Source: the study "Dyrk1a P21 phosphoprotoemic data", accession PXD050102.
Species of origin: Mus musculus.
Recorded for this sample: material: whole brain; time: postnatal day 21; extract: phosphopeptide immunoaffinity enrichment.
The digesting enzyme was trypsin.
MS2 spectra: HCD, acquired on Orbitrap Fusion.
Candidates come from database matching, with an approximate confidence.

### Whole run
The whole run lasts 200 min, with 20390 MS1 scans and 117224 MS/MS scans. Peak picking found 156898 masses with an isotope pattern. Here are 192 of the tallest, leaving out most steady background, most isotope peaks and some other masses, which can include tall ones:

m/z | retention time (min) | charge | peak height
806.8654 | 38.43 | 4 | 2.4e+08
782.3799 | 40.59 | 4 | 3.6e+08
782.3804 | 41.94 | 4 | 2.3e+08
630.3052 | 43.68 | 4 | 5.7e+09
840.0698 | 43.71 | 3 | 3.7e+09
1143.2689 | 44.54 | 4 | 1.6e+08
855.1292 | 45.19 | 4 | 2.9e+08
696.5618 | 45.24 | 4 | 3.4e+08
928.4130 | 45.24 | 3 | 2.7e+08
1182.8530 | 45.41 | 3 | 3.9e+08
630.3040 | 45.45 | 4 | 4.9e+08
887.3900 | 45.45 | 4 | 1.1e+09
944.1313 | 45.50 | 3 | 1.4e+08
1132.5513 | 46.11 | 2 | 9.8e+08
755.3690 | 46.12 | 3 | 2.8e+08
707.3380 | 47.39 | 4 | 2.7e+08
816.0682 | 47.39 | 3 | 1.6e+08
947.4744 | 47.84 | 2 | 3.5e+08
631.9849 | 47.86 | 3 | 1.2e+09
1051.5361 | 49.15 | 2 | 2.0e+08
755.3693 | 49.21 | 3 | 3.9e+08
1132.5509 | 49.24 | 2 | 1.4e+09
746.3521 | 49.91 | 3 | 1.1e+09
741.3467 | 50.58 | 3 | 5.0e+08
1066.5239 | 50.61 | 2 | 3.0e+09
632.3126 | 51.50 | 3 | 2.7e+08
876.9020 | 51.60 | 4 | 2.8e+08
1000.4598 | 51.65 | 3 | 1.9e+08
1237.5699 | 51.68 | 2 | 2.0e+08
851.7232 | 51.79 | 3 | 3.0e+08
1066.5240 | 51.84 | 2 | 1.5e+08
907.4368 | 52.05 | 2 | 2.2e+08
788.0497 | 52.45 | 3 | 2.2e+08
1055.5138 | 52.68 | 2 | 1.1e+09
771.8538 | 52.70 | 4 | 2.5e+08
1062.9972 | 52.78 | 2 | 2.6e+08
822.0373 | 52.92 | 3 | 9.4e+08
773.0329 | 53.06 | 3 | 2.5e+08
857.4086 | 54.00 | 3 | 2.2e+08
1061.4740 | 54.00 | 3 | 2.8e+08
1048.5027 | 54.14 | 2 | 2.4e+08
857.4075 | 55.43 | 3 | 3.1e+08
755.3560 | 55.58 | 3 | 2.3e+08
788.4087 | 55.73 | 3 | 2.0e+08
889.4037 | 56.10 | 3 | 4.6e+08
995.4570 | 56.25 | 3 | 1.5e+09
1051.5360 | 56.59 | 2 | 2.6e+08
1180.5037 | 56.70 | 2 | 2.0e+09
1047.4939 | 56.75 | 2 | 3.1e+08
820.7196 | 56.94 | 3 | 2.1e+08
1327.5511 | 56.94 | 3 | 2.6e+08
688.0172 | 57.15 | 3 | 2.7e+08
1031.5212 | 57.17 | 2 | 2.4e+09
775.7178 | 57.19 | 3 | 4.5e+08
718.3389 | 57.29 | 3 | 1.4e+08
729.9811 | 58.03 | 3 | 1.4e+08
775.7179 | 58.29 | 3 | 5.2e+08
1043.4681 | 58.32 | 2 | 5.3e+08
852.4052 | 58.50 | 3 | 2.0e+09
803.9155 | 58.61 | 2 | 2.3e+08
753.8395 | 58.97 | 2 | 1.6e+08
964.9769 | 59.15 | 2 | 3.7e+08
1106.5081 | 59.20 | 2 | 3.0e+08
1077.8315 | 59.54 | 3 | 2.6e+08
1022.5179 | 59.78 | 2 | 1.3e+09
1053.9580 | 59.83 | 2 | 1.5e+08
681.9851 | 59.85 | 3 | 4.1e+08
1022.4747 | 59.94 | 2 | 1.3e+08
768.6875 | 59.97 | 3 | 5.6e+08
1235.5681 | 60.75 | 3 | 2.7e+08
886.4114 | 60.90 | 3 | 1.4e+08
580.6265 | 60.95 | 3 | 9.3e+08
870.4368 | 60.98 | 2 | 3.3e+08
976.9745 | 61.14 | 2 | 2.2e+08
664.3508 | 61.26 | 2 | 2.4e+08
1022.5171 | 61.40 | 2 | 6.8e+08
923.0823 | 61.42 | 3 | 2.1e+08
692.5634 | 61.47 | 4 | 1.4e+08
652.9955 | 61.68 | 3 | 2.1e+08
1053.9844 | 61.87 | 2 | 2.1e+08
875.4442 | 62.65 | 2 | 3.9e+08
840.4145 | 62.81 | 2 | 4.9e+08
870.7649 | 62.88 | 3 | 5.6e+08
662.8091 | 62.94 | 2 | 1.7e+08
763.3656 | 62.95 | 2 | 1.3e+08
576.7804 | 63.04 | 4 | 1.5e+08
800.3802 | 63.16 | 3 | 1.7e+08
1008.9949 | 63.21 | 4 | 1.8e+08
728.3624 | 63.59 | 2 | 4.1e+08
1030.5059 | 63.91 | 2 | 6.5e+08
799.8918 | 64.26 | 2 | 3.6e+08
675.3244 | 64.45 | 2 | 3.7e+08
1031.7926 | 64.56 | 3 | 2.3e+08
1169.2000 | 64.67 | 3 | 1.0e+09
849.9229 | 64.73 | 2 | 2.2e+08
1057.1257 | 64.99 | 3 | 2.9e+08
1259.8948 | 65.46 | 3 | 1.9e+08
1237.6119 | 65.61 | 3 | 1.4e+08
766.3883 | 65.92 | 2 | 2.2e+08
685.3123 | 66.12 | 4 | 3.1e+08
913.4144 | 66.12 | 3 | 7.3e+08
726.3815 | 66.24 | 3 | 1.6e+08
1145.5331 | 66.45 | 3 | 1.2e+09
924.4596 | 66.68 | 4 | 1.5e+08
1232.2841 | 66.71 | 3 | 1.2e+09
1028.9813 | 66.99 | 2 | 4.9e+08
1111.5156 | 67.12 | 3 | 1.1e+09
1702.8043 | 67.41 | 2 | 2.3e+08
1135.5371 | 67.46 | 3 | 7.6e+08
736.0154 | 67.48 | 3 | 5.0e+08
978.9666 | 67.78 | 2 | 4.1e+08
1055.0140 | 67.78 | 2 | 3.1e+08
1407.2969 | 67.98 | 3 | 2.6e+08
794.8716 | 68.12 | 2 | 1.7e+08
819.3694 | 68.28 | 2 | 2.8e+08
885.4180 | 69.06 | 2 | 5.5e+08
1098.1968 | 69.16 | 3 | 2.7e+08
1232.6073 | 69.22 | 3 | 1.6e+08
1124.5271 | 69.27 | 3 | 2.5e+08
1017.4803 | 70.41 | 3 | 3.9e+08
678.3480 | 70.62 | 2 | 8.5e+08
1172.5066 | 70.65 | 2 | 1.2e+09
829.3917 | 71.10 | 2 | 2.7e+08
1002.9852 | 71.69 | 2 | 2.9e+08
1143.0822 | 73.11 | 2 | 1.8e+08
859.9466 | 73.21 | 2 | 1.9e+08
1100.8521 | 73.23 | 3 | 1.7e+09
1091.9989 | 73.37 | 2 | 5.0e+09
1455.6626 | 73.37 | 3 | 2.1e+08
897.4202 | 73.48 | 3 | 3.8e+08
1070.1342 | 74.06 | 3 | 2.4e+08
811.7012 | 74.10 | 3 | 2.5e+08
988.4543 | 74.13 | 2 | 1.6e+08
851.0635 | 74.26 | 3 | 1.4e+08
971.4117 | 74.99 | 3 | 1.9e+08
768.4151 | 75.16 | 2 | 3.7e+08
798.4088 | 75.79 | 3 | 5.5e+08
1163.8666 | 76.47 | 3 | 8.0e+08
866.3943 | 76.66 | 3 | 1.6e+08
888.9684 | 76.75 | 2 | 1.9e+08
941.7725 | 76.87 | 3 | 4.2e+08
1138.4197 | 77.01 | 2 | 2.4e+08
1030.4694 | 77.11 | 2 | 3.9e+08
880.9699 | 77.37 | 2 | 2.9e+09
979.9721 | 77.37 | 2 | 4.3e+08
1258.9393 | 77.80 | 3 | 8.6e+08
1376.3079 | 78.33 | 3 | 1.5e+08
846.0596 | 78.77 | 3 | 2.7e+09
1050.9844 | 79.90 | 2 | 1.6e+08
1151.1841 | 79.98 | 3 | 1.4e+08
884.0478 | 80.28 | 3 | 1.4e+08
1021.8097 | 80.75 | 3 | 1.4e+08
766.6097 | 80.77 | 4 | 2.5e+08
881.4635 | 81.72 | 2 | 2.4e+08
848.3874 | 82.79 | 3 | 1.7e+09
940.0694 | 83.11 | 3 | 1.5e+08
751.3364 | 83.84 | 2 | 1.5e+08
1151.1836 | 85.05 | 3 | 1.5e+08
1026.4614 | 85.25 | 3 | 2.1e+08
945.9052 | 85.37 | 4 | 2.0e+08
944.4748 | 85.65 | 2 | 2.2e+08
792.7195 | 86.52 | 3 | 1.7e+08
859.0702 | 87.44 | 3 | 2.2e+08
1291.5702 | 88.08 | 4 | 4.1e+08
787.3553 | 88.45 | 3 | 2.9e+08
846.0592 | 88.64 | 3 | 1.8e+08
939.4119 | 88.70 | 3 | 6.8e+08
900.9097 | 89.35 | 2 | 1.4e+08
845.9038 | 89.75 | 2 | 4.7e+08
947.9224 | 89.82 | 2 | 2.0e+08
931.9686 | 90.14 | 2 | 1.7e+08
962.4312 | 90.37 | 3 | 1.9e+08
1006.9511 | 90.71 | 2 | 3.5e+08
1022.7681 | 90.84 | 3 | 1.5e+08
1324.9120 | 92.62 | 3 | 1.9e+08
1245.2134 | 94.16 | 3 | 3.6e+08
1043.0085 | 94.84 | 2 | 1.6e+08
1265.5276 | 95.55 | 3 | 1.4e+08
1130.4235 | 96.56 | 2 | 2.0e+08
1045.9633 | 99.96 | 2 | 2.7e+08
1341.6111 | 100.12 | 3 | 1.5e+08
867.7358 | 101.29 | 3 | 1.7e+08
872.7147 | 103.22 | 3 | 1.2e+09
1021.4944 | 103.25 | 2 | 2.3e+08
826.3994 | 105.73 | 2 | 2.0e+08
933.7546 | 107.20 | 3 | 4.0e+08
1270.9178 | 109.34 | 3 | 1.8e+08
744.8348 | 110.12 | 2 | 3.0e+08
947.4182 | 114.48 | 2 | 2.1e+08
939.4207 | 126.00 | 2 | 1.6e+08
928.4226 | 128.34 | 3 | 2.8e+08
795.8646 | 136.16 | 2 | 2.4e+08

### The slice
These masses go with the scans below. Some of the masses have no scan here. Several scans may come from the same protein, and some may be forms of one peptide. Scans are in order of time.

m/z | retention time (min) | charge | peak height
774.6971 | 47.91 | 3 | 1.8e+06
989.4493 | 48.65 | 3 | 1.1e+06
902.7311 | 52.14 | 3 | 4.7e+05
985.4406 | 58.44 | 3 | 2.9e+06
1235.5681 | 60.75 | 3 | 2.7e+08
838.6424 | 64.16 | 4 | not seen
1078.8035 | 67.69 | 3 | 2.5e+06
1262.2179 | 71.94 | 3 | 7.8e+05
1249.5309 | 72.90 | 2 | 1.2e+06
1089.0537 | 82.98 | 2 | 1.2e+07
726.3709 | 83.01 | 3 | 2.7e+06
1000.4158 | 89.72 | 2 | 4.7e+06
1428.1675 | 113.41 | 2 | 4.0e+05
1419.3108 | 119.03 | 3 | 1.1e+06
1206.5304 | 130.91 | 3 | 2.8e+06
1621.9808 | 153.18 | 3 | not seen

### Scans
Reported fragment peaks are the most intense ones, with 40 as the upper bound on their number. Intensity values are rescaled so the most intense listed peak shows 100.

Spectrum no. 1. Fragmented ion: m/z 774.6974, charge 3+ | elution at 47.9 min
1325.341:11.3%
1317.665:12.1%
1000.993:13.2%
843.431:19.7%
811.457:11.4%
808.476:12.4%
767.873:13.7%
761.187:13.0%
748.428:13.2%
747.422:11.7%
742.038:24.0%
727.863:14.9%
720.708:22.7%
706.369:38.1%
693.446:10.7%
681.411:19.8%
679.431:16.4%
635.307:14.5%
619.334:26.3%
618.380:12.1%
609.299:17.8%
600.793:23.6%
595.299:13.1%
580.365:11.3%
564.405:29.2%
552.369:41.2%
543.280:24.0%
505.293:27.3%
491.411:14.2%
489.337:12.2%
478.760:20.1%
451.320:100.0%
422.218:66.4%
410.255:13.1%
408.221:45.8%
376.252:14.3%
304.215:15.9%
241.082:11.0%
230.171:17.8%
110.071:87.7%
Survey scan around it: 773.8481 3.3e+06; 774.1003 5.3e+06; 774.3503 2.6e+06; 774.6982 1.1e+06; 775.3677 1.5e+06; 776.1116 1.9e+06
Possible sequences:
  [TMTpro]-EGQSHLEDS[Phospho]M[Oxidation]EDLK[TMTpro], 99%
Marked peaks:
imm(H)	110.071
b5 2+	422.218
y1	451.320
b6 2+	478.760
b7 2+	543.280
y2	564.405
b8 2+	600.793
b3	619.334
b9-H3PO4 2+	635.307
y3	679.431
b4	706.369
p-H3PO4 3+	742.038
y4	808.476
b5	843.431

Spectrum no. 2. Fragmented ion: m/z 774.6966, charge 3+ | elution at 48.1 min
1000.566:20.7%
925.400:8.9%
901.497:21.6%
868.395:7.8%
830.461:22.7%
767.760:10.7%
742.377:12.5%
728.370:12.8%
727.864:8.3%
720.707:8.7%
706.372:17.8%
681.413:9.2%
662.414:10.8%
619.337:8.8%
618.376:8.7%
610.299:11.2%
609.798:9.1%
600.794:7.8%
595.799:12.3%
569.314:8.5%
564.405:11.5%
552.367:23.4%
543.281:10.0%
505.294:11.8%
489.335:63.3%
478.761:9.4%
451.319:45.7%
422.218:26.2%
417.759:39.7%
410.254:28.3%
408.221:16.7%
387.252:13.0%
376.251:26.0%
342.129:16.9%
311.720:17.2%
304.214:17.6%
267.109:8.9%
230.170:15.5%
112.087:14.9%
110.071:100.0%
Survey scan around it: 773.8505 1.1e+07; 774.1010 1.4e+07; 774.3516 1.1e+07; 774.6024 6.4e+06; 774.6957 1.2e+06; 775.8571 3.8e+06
Same precursor as scan 1 and at about the same time. The peaks in common include that scan's b3, b4, b5 2+, b6 2+, b7 2+, b8 2+, y1 and y2.
Possible sequences:
  [TMTpro]-EGQSHLEDS[Phospho]M[Oxidation]EDLK[TMTpro], 99%
Marked peaks:
imm(H)	110.071
b5 2+	422.218
y1	451.319
b6 2+	478.761
b7 2+	543.281
y2	564.405
b8 2+	600.794
b3	619.337
b4	706.372

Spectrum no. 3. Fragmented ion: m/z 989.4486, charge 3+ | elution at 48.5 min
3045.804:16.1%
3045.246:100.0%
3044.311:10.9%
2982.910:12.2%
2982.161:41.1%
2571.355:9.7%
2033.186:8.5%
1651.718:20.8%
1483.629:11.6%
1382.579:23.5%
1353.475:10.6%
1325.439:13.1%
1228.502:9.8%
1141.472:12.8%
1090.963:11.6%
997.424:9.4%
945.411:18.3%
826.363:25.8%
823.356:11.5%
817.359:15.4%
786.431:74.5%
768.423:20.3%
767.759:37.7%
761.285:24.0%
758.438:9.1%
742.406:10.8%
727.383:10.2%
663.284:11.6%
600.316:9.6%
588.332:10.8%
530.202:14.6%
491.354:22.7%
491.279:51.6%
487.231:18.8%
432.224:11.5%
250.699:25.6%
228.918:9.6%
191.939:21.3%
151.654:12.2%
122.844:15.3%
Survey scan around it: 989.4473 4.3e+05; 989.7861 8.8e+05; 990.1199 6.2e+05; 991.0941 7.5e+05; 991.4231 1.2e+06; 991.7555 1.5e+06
Possible sequences:
  [TMTpro]-GEPPTPPS[Phospho]PAPATGPSGSSSGSSEGSSGR, 90%
Marked peaks:
b2	491.279
internal-PPS[Phospho]PA	530.202
b3	588.332
y15 2+	663.284
a5	758.438
b5-H2O	768.423
b5	786.431
y19-H2O 2+	817.359
y9	823.356
y19 2+	826.363
y11	997.424
y24 2+	1090.963
y13	1141.472
y14	1228.502
y16	1382.579
y17	1483.629
y19	1651.718

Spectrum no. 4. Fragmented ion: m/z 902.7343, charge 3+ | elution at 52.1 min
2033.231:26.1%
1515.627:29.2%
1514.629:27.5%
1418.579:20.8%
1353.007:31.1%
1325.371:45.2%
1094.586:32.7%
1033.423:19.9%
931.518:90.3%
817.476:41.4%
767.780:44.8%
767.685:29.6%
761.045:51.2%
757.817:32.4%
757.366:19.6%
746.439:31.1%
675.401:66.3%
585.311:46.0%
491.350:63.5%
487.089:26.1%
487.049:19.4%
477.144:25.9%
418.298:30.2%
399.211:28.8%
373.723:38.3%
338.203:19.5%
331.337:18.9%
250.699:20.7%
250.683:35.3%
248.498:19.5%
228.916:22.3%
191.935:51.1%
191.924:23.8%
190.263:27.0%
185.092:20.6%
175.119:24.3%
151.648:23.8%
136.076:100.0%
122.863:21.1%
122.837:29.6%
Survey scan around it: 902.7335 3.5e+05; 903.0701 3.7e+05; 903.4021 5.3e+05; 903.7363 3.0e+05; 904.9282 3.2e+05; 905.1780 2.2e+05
Possible sequences:
  [TMTpro]-LQEAANYPSTQS[Phospho]C[Carbamidomethyl]DGDSVSHR, 50%
  [TMTpro]-LQEAANYPS[Phospho]TQSC[Carbamidomethyl]DGDSVSHR, 30%
  [TMTpro]-LQEAANYPST[Phospho]QSC[Carbamidomethyl]DGDSVSHR, 15%
Localization is not certain.
Marked peaks under the best match:
imm(Y)	136.076
y1	175.119
internal-PS	185.092
y3	399.211
b1	418.298
y5	585.311
b3	675.401
b4	746.439
y7	757.366
y14-H3PO4 2+	757.817
b5	817.476
b6	931.518
b7	1094.586
y14-H3PO4	1514.629
y14-H3PO4 isotope	1515.627

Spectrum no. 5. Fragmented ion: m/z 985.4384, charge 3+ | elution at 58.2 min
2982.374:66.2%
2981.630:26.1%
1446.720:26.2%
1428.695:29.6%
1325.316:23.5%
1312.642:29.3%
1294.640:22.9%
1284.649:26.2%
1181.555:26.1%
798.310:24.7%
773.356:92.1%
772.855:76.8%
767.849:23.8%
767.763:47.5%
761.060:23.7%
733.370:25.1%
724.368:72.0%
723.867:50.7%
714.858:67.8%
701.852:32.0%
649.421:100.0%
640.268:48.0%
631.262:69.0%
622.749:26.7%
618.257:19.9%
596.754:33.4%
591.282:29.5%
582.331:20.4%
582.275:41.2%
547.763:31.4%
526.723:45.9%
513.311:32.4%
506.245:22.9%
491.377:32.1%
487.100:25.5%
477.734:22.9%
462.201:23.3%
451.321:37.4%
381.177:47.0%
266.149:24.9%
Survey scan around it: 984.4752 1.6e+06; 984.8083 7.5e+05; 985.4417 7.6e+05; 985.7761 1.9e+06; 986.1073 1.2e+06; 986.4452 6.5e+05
Possible sequences:
  [TMTpro]-AHS[Phospho]ENEGTSLPPADSC[Carbamidomethyl]TS[Phospho]PTK[TMTpro], 70%
  [TMTpro]-AHS[Phospho]ENEGTSLPPADS[Phospho]C[Carbamidomethyl]TSPTK[TMTpro], 10%
  [TMTpro]-AHS[Phospho]ENEGTSLPPADSC[Carbamidomethyl]T[Phospho]SPTK[TMTpro], 5%
Localization is not certain.
Marked peaks under the best match:
internal-PPA	266.149
internal-PPAD	381.177
y1	451.321
b5 2+	462.201
b6-H3PO4 2+	477.734
b7-H3PO4 2+	506.245
b2	513.311
b6 2+	526.723
b3-H3PO4	582.331
b8-H2O 2+	596.754
b9-H2O 2+	640.268
y3	649.421
y11-H3PO4 2+	723.867
y11-H3PO4 2+ isotope	724.368
y11 2+	772.855
y11 2+ isotope	773.356
b10-H3PO4	1312.642
y11-H3PO4	1446.720

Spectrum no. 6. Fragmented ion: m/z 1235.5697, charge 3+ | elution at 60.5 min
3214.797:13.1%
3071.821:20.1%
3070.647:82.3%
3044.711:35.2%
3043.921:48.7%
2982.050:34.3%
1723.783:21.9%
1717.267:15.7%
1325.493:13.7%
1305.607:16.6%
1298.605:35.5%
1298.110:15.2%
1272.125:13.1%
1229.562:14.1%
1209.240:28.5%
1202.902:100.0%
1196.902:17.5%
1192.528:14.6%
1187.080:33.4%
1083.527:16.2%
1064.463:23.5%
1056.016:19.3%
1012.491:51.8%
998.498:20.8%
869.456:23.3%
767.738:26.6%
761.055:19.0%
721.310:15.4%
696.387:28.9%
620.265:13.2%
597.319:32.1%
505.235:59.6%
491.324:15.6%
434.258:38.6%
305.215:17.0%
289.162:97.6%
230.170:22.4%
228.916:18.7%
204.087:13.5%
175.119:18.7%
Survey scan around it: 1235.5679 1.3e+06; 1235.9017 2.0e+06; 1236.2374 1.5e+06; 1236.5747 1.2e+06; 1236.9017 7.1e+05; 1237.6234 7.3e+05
Possible sequences:
  [TMTpro]-EYVSNDATQS[Phospho]DDEEK[TMTpro]LQSQQTDTDGGR, 60%
  [TMTpro]-EYVSNDAT[Phospho]QSDDEEK[TMTpro]LQSQQTDTDGGR, 40%
Localization is not certain.
Marked peaks under the best match:
y1	175.119
y3	289.162
intact tag	305.215
b1	434.258
y5	505.235
b2	597.319
y6	620.265
b3	696.387
y7	721.310
y13 2+	869.456
y15 2+	998.498
b6	1012.491
y16 2+	1056.016
y10	1064.463
b7	1083.527
y11	1192.528
p-H3PO4 3+	1202.902
p-H2O 3+	1229.562
b17-H3PO4 2+	1272.125
y21-H3PO4 2+	1298.110
y21-H3PO4 2+ isotope	1298.605
y12	1305.607

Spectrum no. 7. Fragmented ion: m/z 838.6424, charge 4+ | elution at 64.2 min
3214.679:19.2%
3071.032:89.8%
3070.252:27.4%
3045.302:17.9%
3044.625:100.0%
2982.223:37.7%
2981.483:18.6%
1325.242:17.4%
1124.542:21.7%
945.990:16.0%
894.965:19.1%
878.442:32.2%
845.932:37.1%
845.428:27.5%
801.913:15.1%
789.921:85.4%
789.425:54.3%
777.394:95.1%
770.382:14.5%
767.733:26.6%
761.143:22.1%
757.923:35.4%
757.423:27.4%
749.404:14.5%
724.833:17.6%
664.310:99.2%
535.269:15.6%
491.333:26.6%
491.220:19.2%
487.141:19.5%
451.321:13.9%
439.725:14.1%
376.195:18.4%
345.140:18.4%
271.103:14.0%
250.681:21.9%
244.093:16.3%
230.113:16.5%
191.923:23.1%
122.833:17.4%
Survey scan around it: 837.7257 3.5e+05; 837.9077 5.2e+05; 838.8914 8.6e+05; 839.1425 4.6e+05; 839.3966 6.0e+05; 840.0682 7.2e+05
Possible sequences:
  [TMTpro]-DDEITQDENTVSTS[Phospho]LGHSK[TMTpro]DDNSR, 40%
  [TMTpro]-DDEITQDENTVSTSLGHS[Phospho]K[TMTpro]DDNSR, 30%
  [TMTpro]-DDEITQDENTVST[Phospho]SLGHSK[TMTpro]DDNSR, 15%
  anything else, 15%
Localization is not certain.
Marked peaks under the best match:
internal-TQD	345.140
y3	376.195
y4	491.220
b2	535.269
b3	664.310
a4	749.404
b4	777.394
y12-H3PO4 2+	801.913
y13-H3PO4 2+	845.428
y13-H3PO4 2+ isotope	845.932
b5	878.442
y14-H3PO4 2+	894.965
y18-H3PO4 2+	1124.542

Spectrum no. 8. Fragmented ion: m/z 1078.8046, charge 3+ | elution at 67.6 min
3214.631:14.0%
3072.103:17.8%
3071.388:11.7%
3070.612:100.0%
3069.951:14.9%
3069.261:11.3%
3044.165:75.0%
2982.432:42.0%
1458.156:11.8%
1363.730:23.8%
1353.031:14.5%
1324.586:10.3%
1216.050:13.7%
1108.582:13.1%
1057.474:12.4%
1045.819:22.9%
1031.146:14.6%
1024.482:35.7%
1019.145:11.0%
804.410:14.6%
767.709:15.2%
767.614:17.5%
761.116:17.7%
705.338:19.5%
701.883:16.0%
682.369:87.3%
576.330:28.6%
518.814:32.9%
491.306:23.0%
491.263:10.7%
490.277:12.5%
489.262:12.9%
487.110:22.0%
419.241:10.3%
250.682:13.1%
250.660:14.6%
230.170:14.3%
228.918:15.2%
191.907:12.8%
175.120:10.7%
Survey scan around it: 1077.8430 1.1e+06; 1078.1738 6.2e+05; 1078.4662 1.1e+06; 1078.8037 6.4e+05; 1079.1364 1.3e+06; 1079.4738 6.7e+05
Possible sequences:
  [TMTpro]-S[Phospho]DTDM[Oxidation]GVC[Carbamidomethyl]SGTDEDPDDK[TMTpro]NAPFR with an M+1 precursor, 75%
  [TMTpro]-SDT[Phospho]DM[Oxidation]GVC[Carbamidomethyl]SGTDEDPDDK[TMTpro]NAPFR with an M+1 precursor, 10%
Localization is not certain.
Marked peaks under the best match:
y1	175.120
y3	419.241
b2-H3PO4	489.262
y4	490.277
y6 2+	518.814
y7 2+	576.330
y9 2+	682.369
b4-H3PO4	705.338
y11 2+	804.410
p-H3PO4 3+	1045.819
y19 2+	1216.050
y9	1363.730

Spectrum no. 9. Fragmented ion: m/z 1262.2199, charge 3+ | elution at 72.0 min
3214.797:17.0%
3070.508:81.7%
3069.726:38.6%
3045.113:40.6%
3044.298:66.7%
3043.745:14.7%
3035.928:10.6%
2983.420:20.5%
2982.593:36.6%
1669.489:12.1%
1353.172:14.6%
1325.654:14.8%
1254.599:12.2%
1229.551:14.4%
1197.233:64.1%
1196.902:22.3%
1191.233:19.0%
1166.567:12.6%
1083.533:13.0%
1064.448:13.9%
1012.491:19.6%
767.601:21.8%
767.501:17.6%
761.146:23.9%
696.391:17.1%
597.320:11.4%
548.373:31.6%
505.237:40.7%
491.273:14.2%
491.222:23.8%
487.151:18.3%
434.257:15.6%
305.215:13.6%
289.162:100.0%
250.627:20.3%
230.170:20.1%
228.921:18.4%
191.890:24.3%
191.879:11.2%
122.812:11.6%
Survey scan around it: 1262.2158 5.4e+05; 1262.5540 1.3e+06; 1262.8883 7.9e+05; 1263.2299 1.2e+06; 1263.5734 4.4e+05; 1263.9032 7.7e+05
Possible sequences:
  [TMTpro]-EYVSNDAT[Phospho]QS[Phospho]DDEEK[TMTpro]LQSQQTDTDGGR, 45%
  [TMTpro]-EYVSNDATQS[Phospho]DDEEK[TMTpro]LQS[Phospho]QQTDTDGGR, 15%
  [TMTpro]-EYVSNDATQSDDEEK[TMTpro]LQS[Phospho]QQT[Phospho]DTDGGR, 10%
  [TMTpro]-EYVSNDATQS[Phospho]DDEEK[TMTpro]LQSQQT[Phospho]DTDGGR, 5%
  anything else, 25%
Localization is not certain.
Marked peaks under the best match:
y3	289.162
intact tag	305.215
b1	434.257
y5	505.237
b2	597.320
b3	696.391
b6	1012.491
b7	1083.533
b8-H3PO4	1166.567
p-H3PO4 3+	1229.551

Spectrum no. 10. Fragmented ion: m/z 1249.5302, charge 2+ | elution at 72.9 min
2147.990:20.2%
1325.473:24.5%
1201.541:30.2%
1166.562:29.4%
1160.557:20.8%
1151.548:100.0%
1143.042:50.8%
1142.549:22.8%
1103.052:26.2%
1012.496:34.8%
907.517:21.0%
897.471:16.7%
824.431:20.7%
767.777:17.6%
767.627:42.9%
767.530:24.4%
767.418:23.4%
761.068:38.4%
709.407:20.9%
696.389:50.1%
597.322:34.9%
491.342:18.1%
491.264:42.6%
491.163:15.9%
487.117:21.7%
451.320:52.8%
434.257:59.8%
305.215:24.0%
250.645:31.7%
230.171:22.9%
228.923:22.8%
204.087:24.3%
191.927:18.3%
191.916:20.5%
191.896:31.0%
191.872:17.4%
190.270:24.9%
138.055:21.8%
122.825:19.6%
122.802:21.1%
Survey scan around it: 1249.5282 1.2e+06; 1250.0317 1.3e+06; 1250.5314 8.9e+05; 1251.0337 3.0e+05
Possible sequences:
  [TMTpro]-EYVSNDAT[Phospho]QS[Phospho]DDEEK[TMTpro], 99%
Marked peaks:
intact tag	305.215
b1	434.257
y1	451.320
b2	597.322
b3	696.389
y3	709.407
y4	824.431
b5	897.471
b6	1012.496
b8-H3PO4	1166.562

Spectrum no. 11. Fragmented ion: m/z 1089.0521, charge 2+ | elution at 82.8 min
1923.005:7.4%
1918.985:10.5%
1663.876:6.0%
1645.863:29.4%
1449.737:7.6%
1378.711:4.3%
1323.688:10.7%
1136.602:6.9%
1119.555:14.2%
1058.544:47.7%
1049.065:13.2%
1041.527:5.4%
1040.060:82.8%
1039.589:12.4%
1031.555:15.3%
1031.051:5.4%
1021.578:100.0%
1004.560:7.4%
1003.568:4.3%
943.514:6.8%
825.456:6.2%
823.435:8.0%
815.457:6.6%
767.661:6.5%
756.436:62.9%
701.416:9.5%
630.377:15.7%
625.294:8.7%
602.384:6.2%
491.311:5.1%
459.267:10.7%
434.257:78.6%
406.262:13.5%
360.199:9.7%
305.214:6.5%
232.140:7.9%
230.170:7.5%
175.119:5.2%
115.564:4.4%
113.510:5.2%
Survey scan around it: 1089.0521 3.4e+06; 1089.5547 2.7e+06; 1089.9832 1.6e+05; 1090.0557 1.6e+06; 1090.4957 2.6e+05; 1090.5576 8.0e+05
Possible sequences:
  [TMTpro]-EPVANQDPVS[Phospho]PSLVQGR, 99%
Marked peaks:
y1	175.119
y2	232.140
intact tag	305.214
y3	360.199
a1	406.262
b1	434.257
y4	459.267
a3	602.384
internal-PVANQD	625.294
b3	630.377
b4	701.416
y7	756.436
b5	815.457
y16-H3PO4 2+	823.435
y8-H3PO4	825.456
b6	943.514
y10-H3PO4	1021.578
p-H3PO4 2+	1040.060
b7	1058.544
y10	1119.555
y11-H3PO4	1136.602
b10-H3PO4	1323.688
y13-H3PO4	1378.711
y14-H3PO4	1449.737
y16-H3PO4	1645.863

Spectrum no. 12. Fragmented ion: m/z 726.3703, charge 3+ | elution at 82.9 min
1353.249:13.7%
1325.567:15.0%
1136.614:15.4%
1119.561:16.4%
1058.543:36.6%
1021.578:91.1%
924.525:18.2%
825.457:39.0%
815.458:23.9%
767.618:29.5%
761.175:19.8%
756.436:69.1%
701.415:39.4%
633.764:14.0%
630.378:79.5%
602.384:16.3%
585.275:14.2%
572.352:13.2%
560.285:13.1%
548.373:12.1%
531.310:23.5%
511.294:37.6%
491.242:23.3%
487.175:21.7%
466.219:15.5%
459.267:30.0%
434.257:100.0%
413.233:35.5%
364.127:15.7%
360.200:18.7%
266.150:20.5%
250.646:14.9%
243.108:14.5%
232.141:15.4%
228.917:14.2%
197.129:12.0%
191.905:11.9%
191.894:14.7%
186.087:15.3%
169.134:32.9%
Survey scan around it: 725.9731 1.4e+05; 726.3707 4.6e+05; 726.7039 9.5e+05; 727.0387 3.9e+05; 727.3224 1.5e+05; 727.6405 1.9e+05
The same neutral mass as scan 11, at another charge and at about the same time. The peaks in common include that scan's b4, b5, b7, y2, y3, y4, y7 and y10.
Possible sequences:
  [TMTpro]-EPVANQDPVS[Phospho]PSLVQGR, 99%
Marked peaks:
internal-PV-CO	169.134
internal-AN	186.087
internal-PV	197.129
y2	232.141
internal-NQ	243.108
y3	360.200
internal-PVS[Phospho]	364.127
y8-H3PO4 2+	413.233
b1	434.257
y4	459.267
y10-H3PO4 2+	511.294
b2	531.310
y10 2+	560.285
y5	572.352
a3	602.384
b3	630.378
b4	701.415
y7	756.436
b5	815.458
y8-H3PO4	825.457
y9-H3PO4	924.525
y10-H3PO4	1021.578
b7	1058.543
y10	1119.561
y11-H3PO4	1136.614

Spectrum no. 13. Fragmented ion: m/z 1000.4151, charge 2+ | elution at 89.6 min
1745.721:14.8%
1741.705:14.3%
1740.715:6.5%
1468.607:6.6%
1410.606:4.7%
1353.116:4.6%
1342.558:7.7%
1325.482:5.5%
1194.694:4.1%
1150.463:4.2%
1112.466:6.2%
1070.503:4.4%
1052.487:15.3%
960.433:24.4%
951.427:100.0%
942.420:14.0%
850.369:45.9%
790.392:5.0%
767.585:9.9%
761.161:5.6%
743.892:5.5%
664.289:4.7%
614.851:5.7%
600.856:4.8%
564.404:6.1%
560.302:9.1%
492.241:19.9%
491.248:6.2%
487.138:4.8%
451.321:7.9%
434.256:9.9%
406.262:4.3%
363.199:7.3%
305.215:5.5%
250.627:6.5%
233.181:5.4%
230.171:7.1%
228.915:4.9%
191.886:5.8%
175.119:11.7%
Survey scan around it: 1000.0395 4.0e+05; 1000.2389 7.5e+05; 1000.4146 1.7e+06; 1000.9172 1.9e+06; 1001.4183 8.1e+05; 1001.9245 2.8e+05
Possible sequences:
  [TMTpro]-EGS[Phospho]TEFDWGDETSR, 98%
Marked peaks:
y1	175.119
intact tag	305.215
y3	363.199
a1	406.262
b1	434.256
y4	492.241
b3-H3PO4	560.302
y6	664.289
b5-H3PO4	790.392
y7	850.369
p-H3PO4 2+	951.427
b7-H3PO4	1052.487
y9	1112.466
b7	1150.463
y11	1342.558
b10-H3PO4	1410.606
y13-H3PO4	1468.607

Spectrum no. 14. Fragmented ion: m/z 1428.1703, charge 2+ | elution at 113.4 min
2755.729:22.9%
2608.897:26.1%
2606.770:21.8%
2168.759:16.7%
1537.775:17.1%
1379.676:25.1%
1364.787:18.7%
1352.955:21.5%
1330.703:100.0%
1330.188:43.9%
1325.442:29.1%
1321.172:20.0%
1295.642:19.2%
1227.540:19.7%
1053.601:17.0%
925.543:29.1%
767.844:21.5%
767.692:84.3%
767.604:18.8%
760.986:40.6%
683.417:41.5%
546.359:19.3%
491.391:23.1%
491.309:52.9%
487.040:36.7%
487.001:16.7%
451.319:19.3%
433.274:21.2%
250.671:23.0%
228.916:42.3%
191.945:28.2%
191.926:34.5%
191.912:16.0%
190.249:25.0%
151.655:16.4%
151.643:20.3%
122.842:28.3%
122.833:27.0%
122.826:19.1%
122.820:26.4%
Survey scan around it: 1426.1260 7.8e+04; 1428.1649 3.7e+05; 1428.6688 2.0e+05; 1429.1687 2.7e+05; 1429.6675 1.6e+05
Possible sequences:
  [TMTpro]-QLHIEGAS[Phospho]LELSDDDTES[Phospho]K[TMTpro], 65%
  [TMTpro]-QLHIEGAS[Phospho]LELSDDDT[Phospho]ESK[TMTpro], 10%
  anything else, 25%
Localization is not certain.
Marked peaks under the best match:
b1	433.274
y1	451.319
b2	546.359
b3	683.417
b5	925.543
b7	1053.601
y9-H3PO4	1295.642

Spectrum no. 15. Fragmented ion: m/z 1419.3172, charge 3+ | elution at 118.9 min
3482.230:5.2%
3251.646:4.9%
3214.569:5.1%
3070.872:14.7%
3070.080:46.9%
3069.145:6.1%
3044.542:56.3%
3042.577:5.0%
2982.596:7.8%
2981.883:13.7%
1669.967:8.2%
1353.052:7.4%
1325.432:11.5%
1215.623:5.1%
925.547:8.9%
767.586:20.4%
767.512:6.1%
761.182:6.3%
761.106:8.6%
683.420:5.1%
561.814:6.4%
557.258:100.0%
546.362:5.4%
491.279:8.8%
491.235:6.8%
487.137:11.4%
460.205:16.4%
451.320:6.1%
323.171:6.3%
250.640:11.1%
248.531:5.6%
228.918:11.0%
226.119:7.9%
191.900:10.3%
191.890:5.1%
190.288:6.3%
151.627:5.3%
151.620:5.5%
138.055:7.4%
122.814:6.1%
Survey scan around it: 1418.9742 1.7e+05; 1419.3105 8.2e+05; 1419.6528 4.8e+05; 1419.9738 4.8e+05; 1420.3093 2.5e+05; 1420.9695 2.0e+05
Possible sequences:
  [TMTpro]-QLHIEGAS[Phospho]LELSDDDTESK[TMTpro]TS[Phospho]DVNDTQPPQSE with an M+2 precursor, 10%
  [TMTpro]-QLHIEGAS[Phospho]LELS[Phospho]DDDTESK[TMTpro]TSDVNDTQPPQSE with an M+2 precursor, 10%
  [TMTpro]-QLHIEGAS[Phospho]LELSDDDTES[Phospho]K[TMTpro]TSDVNDTQPPQSE with an M+2 precursor, 10%
  [TMTpro]-QLHIEGAS[Phospho]LELSDDDTESK[TMTpro]TSDVNDT[Phospho]QPPQSE with an M+2 precursor, 5%
  anything else, 65%
Localization is not certain.
Marked peaks under the best match:
internal-QPP	323.171
y4	460.205
b2	546.362
y5	557.258
b8-H3PO4 2+	561.814
b3	683.420
b5	925.547

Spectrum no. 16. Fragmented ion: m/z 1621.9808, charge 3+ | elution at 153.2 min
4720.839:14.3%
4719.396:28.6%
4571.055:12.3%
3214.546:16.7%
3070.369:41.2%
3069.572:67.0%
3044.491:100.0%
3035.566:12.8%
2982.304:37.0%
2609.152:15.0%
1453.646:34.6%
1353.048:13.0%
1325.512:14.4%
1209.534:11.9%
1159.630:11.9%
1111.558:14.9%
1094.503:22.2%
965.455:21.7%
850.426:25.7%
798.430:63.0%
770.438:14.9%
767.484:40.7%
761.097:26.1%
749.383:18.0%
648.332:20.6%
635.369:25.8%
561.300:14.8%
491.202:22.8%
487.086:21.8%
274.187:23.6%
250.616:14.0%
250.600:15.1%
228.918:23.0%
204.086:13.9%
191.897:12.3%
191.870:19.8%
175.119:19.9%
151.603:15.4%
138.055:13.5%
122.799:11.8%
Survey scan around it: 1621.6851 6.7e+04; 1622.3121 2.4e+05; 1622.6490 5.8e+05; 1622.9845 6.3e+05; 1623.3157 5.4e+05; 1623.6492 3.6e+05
Possible sequences:
  [TMTpro]-TQTYPTDWS[Phospho]DDESNNPFSSTDANGDS[Phospho]NPFDEDTTSGTEVR, 15%
  [TMTpro]-TQTYPTDWS[Phospho]DDESNNPFSS[Phospho]TDANGDSNPFDEDTTSGTEVR, 10%
  [TMTpro]-TQTYPTDWS[Phospho]DDESNNPFS[Phospho]STDANGDSNPFDEDTTSGTEVR, 10%
  [TMTpro]-TQTYPTDWS[Phospho]DDES[Phospho]NNPFSSTDANGDSNPFDEDTTSGTEVR, 10%
  anything else, 55%
Localization is not certain.
Marked peaks under the best match:
y1	175.119
y2	274.187
y5	561.300
b3	635.369
y6	648.332
y7	749.383
a4	770.438
b4	798.430
y8	850.426
y9	965.455
y10	1094.503
b7	1111.558
y11	1209.534
y13	1453.646

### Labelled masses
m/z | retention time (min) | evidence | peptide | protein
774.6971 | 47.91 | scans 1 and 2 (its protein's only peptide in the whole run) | [TMTpro]-EGQSHLEDS[Phospho]M[Oxidation]EDLK[TMTpro] | Tmcc2 (rests on one peptide)
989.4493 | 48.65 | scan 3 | [TMTpro]-GEPPTPPS[Phospho]PAPATGPSGSSSGSSEGSSGR | Cic
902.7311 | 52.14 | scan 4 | [TMTpro]-LQEAANYPSTQS[Phospho]C[Carbamidomethyl]DGDSVSHR (site uncertain) | Nav3
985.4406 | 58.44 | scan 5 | [TMTpro]-AHS[Phospho]ENEGTSLPPADSC[Carbamidomethyl]TS[Phospho]PTK[TMTpro] (site uncertain) | Nav3
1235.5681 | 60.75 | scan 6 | [TMTpro]-EYVSNDATQS[Phospho]DDEEK[TMTpro]LQSQQTDTDGGR (site uncertain) | Wdr44
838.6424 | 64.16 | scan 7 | [TMTpro]-DDEITQDENTVSTS[Phospho]LGHSK[TMTpro]DDNSR (site uncertain) | Chrm2
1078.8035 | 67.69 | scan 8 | [TMTpro]-S[Phospho]DTDM[Oxidation]GVC[Carbamidomethyl]SGTDEDPDDK[TMTpro]NAPFR with an M+1 precursor (site uncertain) | Wdr44
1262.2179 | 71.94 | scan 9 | [TMTpro]-EYVSNDAT[Phospho]QS[Phospho]DDEEK[TMTpro]LQSQQTDTDGGR (only a guess) | Wdr44, if the peptide is right
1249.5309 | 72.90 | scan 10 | [TMTpro]-EYVSNDAT[Phospho]QS[Phospho]DDEEK[TMTpro] | Wdr44
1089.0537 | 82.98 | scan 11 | [TMTpro]-EPVANQDPVS[Phospho]PSLVQGR | Chrm2
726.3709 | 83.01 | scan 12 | [TMTpro]-EPVANQDPVS[Phospho]PSLVQGR | Chrm2
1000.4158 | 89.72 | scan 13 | [TMTpro]-EGS[Phospho]TEFDWGDETSR | Cic
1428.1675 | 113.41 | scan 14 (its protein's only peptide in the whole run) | [TMTpro]-QLHIEGAS[Phospho]LELSDDDTES[Phospho]K[TMTpro] (uncertain) | Myh10, if the peptide is right (rests on one peptide)
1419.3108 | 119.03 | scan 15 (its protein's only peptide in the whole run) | [TMTpro]-QLHIEGAS[Phospho]LELSDDDTESK[TMTpro]TS[Phospho]DVNDTQPPQSE with an M+2 precursor (only a guess) | Myh10, if the peptide is right (rests on one peptide)
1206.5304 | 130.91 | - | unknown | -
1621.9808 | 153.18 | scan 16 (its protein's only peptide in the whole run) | [TMTpro]-TQTYPTDWS[Phospho]DDESNNPFSSTDANGDS[Phospho]NPFDEDTTSGTEVR (only a guess) | Pacsin2, if the peptide is right (rests on one peptide)

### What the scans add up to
- Scans 3 and 13: 2 peptides of Protein capicua homolog (Cic, Q924A2). These scans cover residues 551-564 and 2188-2216 of its 2510 residues.
- Scans 4 and 5: 2 peptides of Neuron navigator 3 (Nav3, Q80TN7). These scans cover residues 638-658 and 2327-2347 of its 2359 residues.
- Scans 6, 8 and 10: 3 peptides of WD repeat-containing protein 44 (Wdr44, Q6NVE8). These scans cover residues 396-422 and 576-598 of its 915 residues. Scan 9 may belong here too.
- Scans 7, 11 and 12: 2 peptides of Muscarinic acetylcholine receptor M2 (Chrm2, Q9ERZ4). These scans cover residues 223-239 and 298-321 of its 466 residues.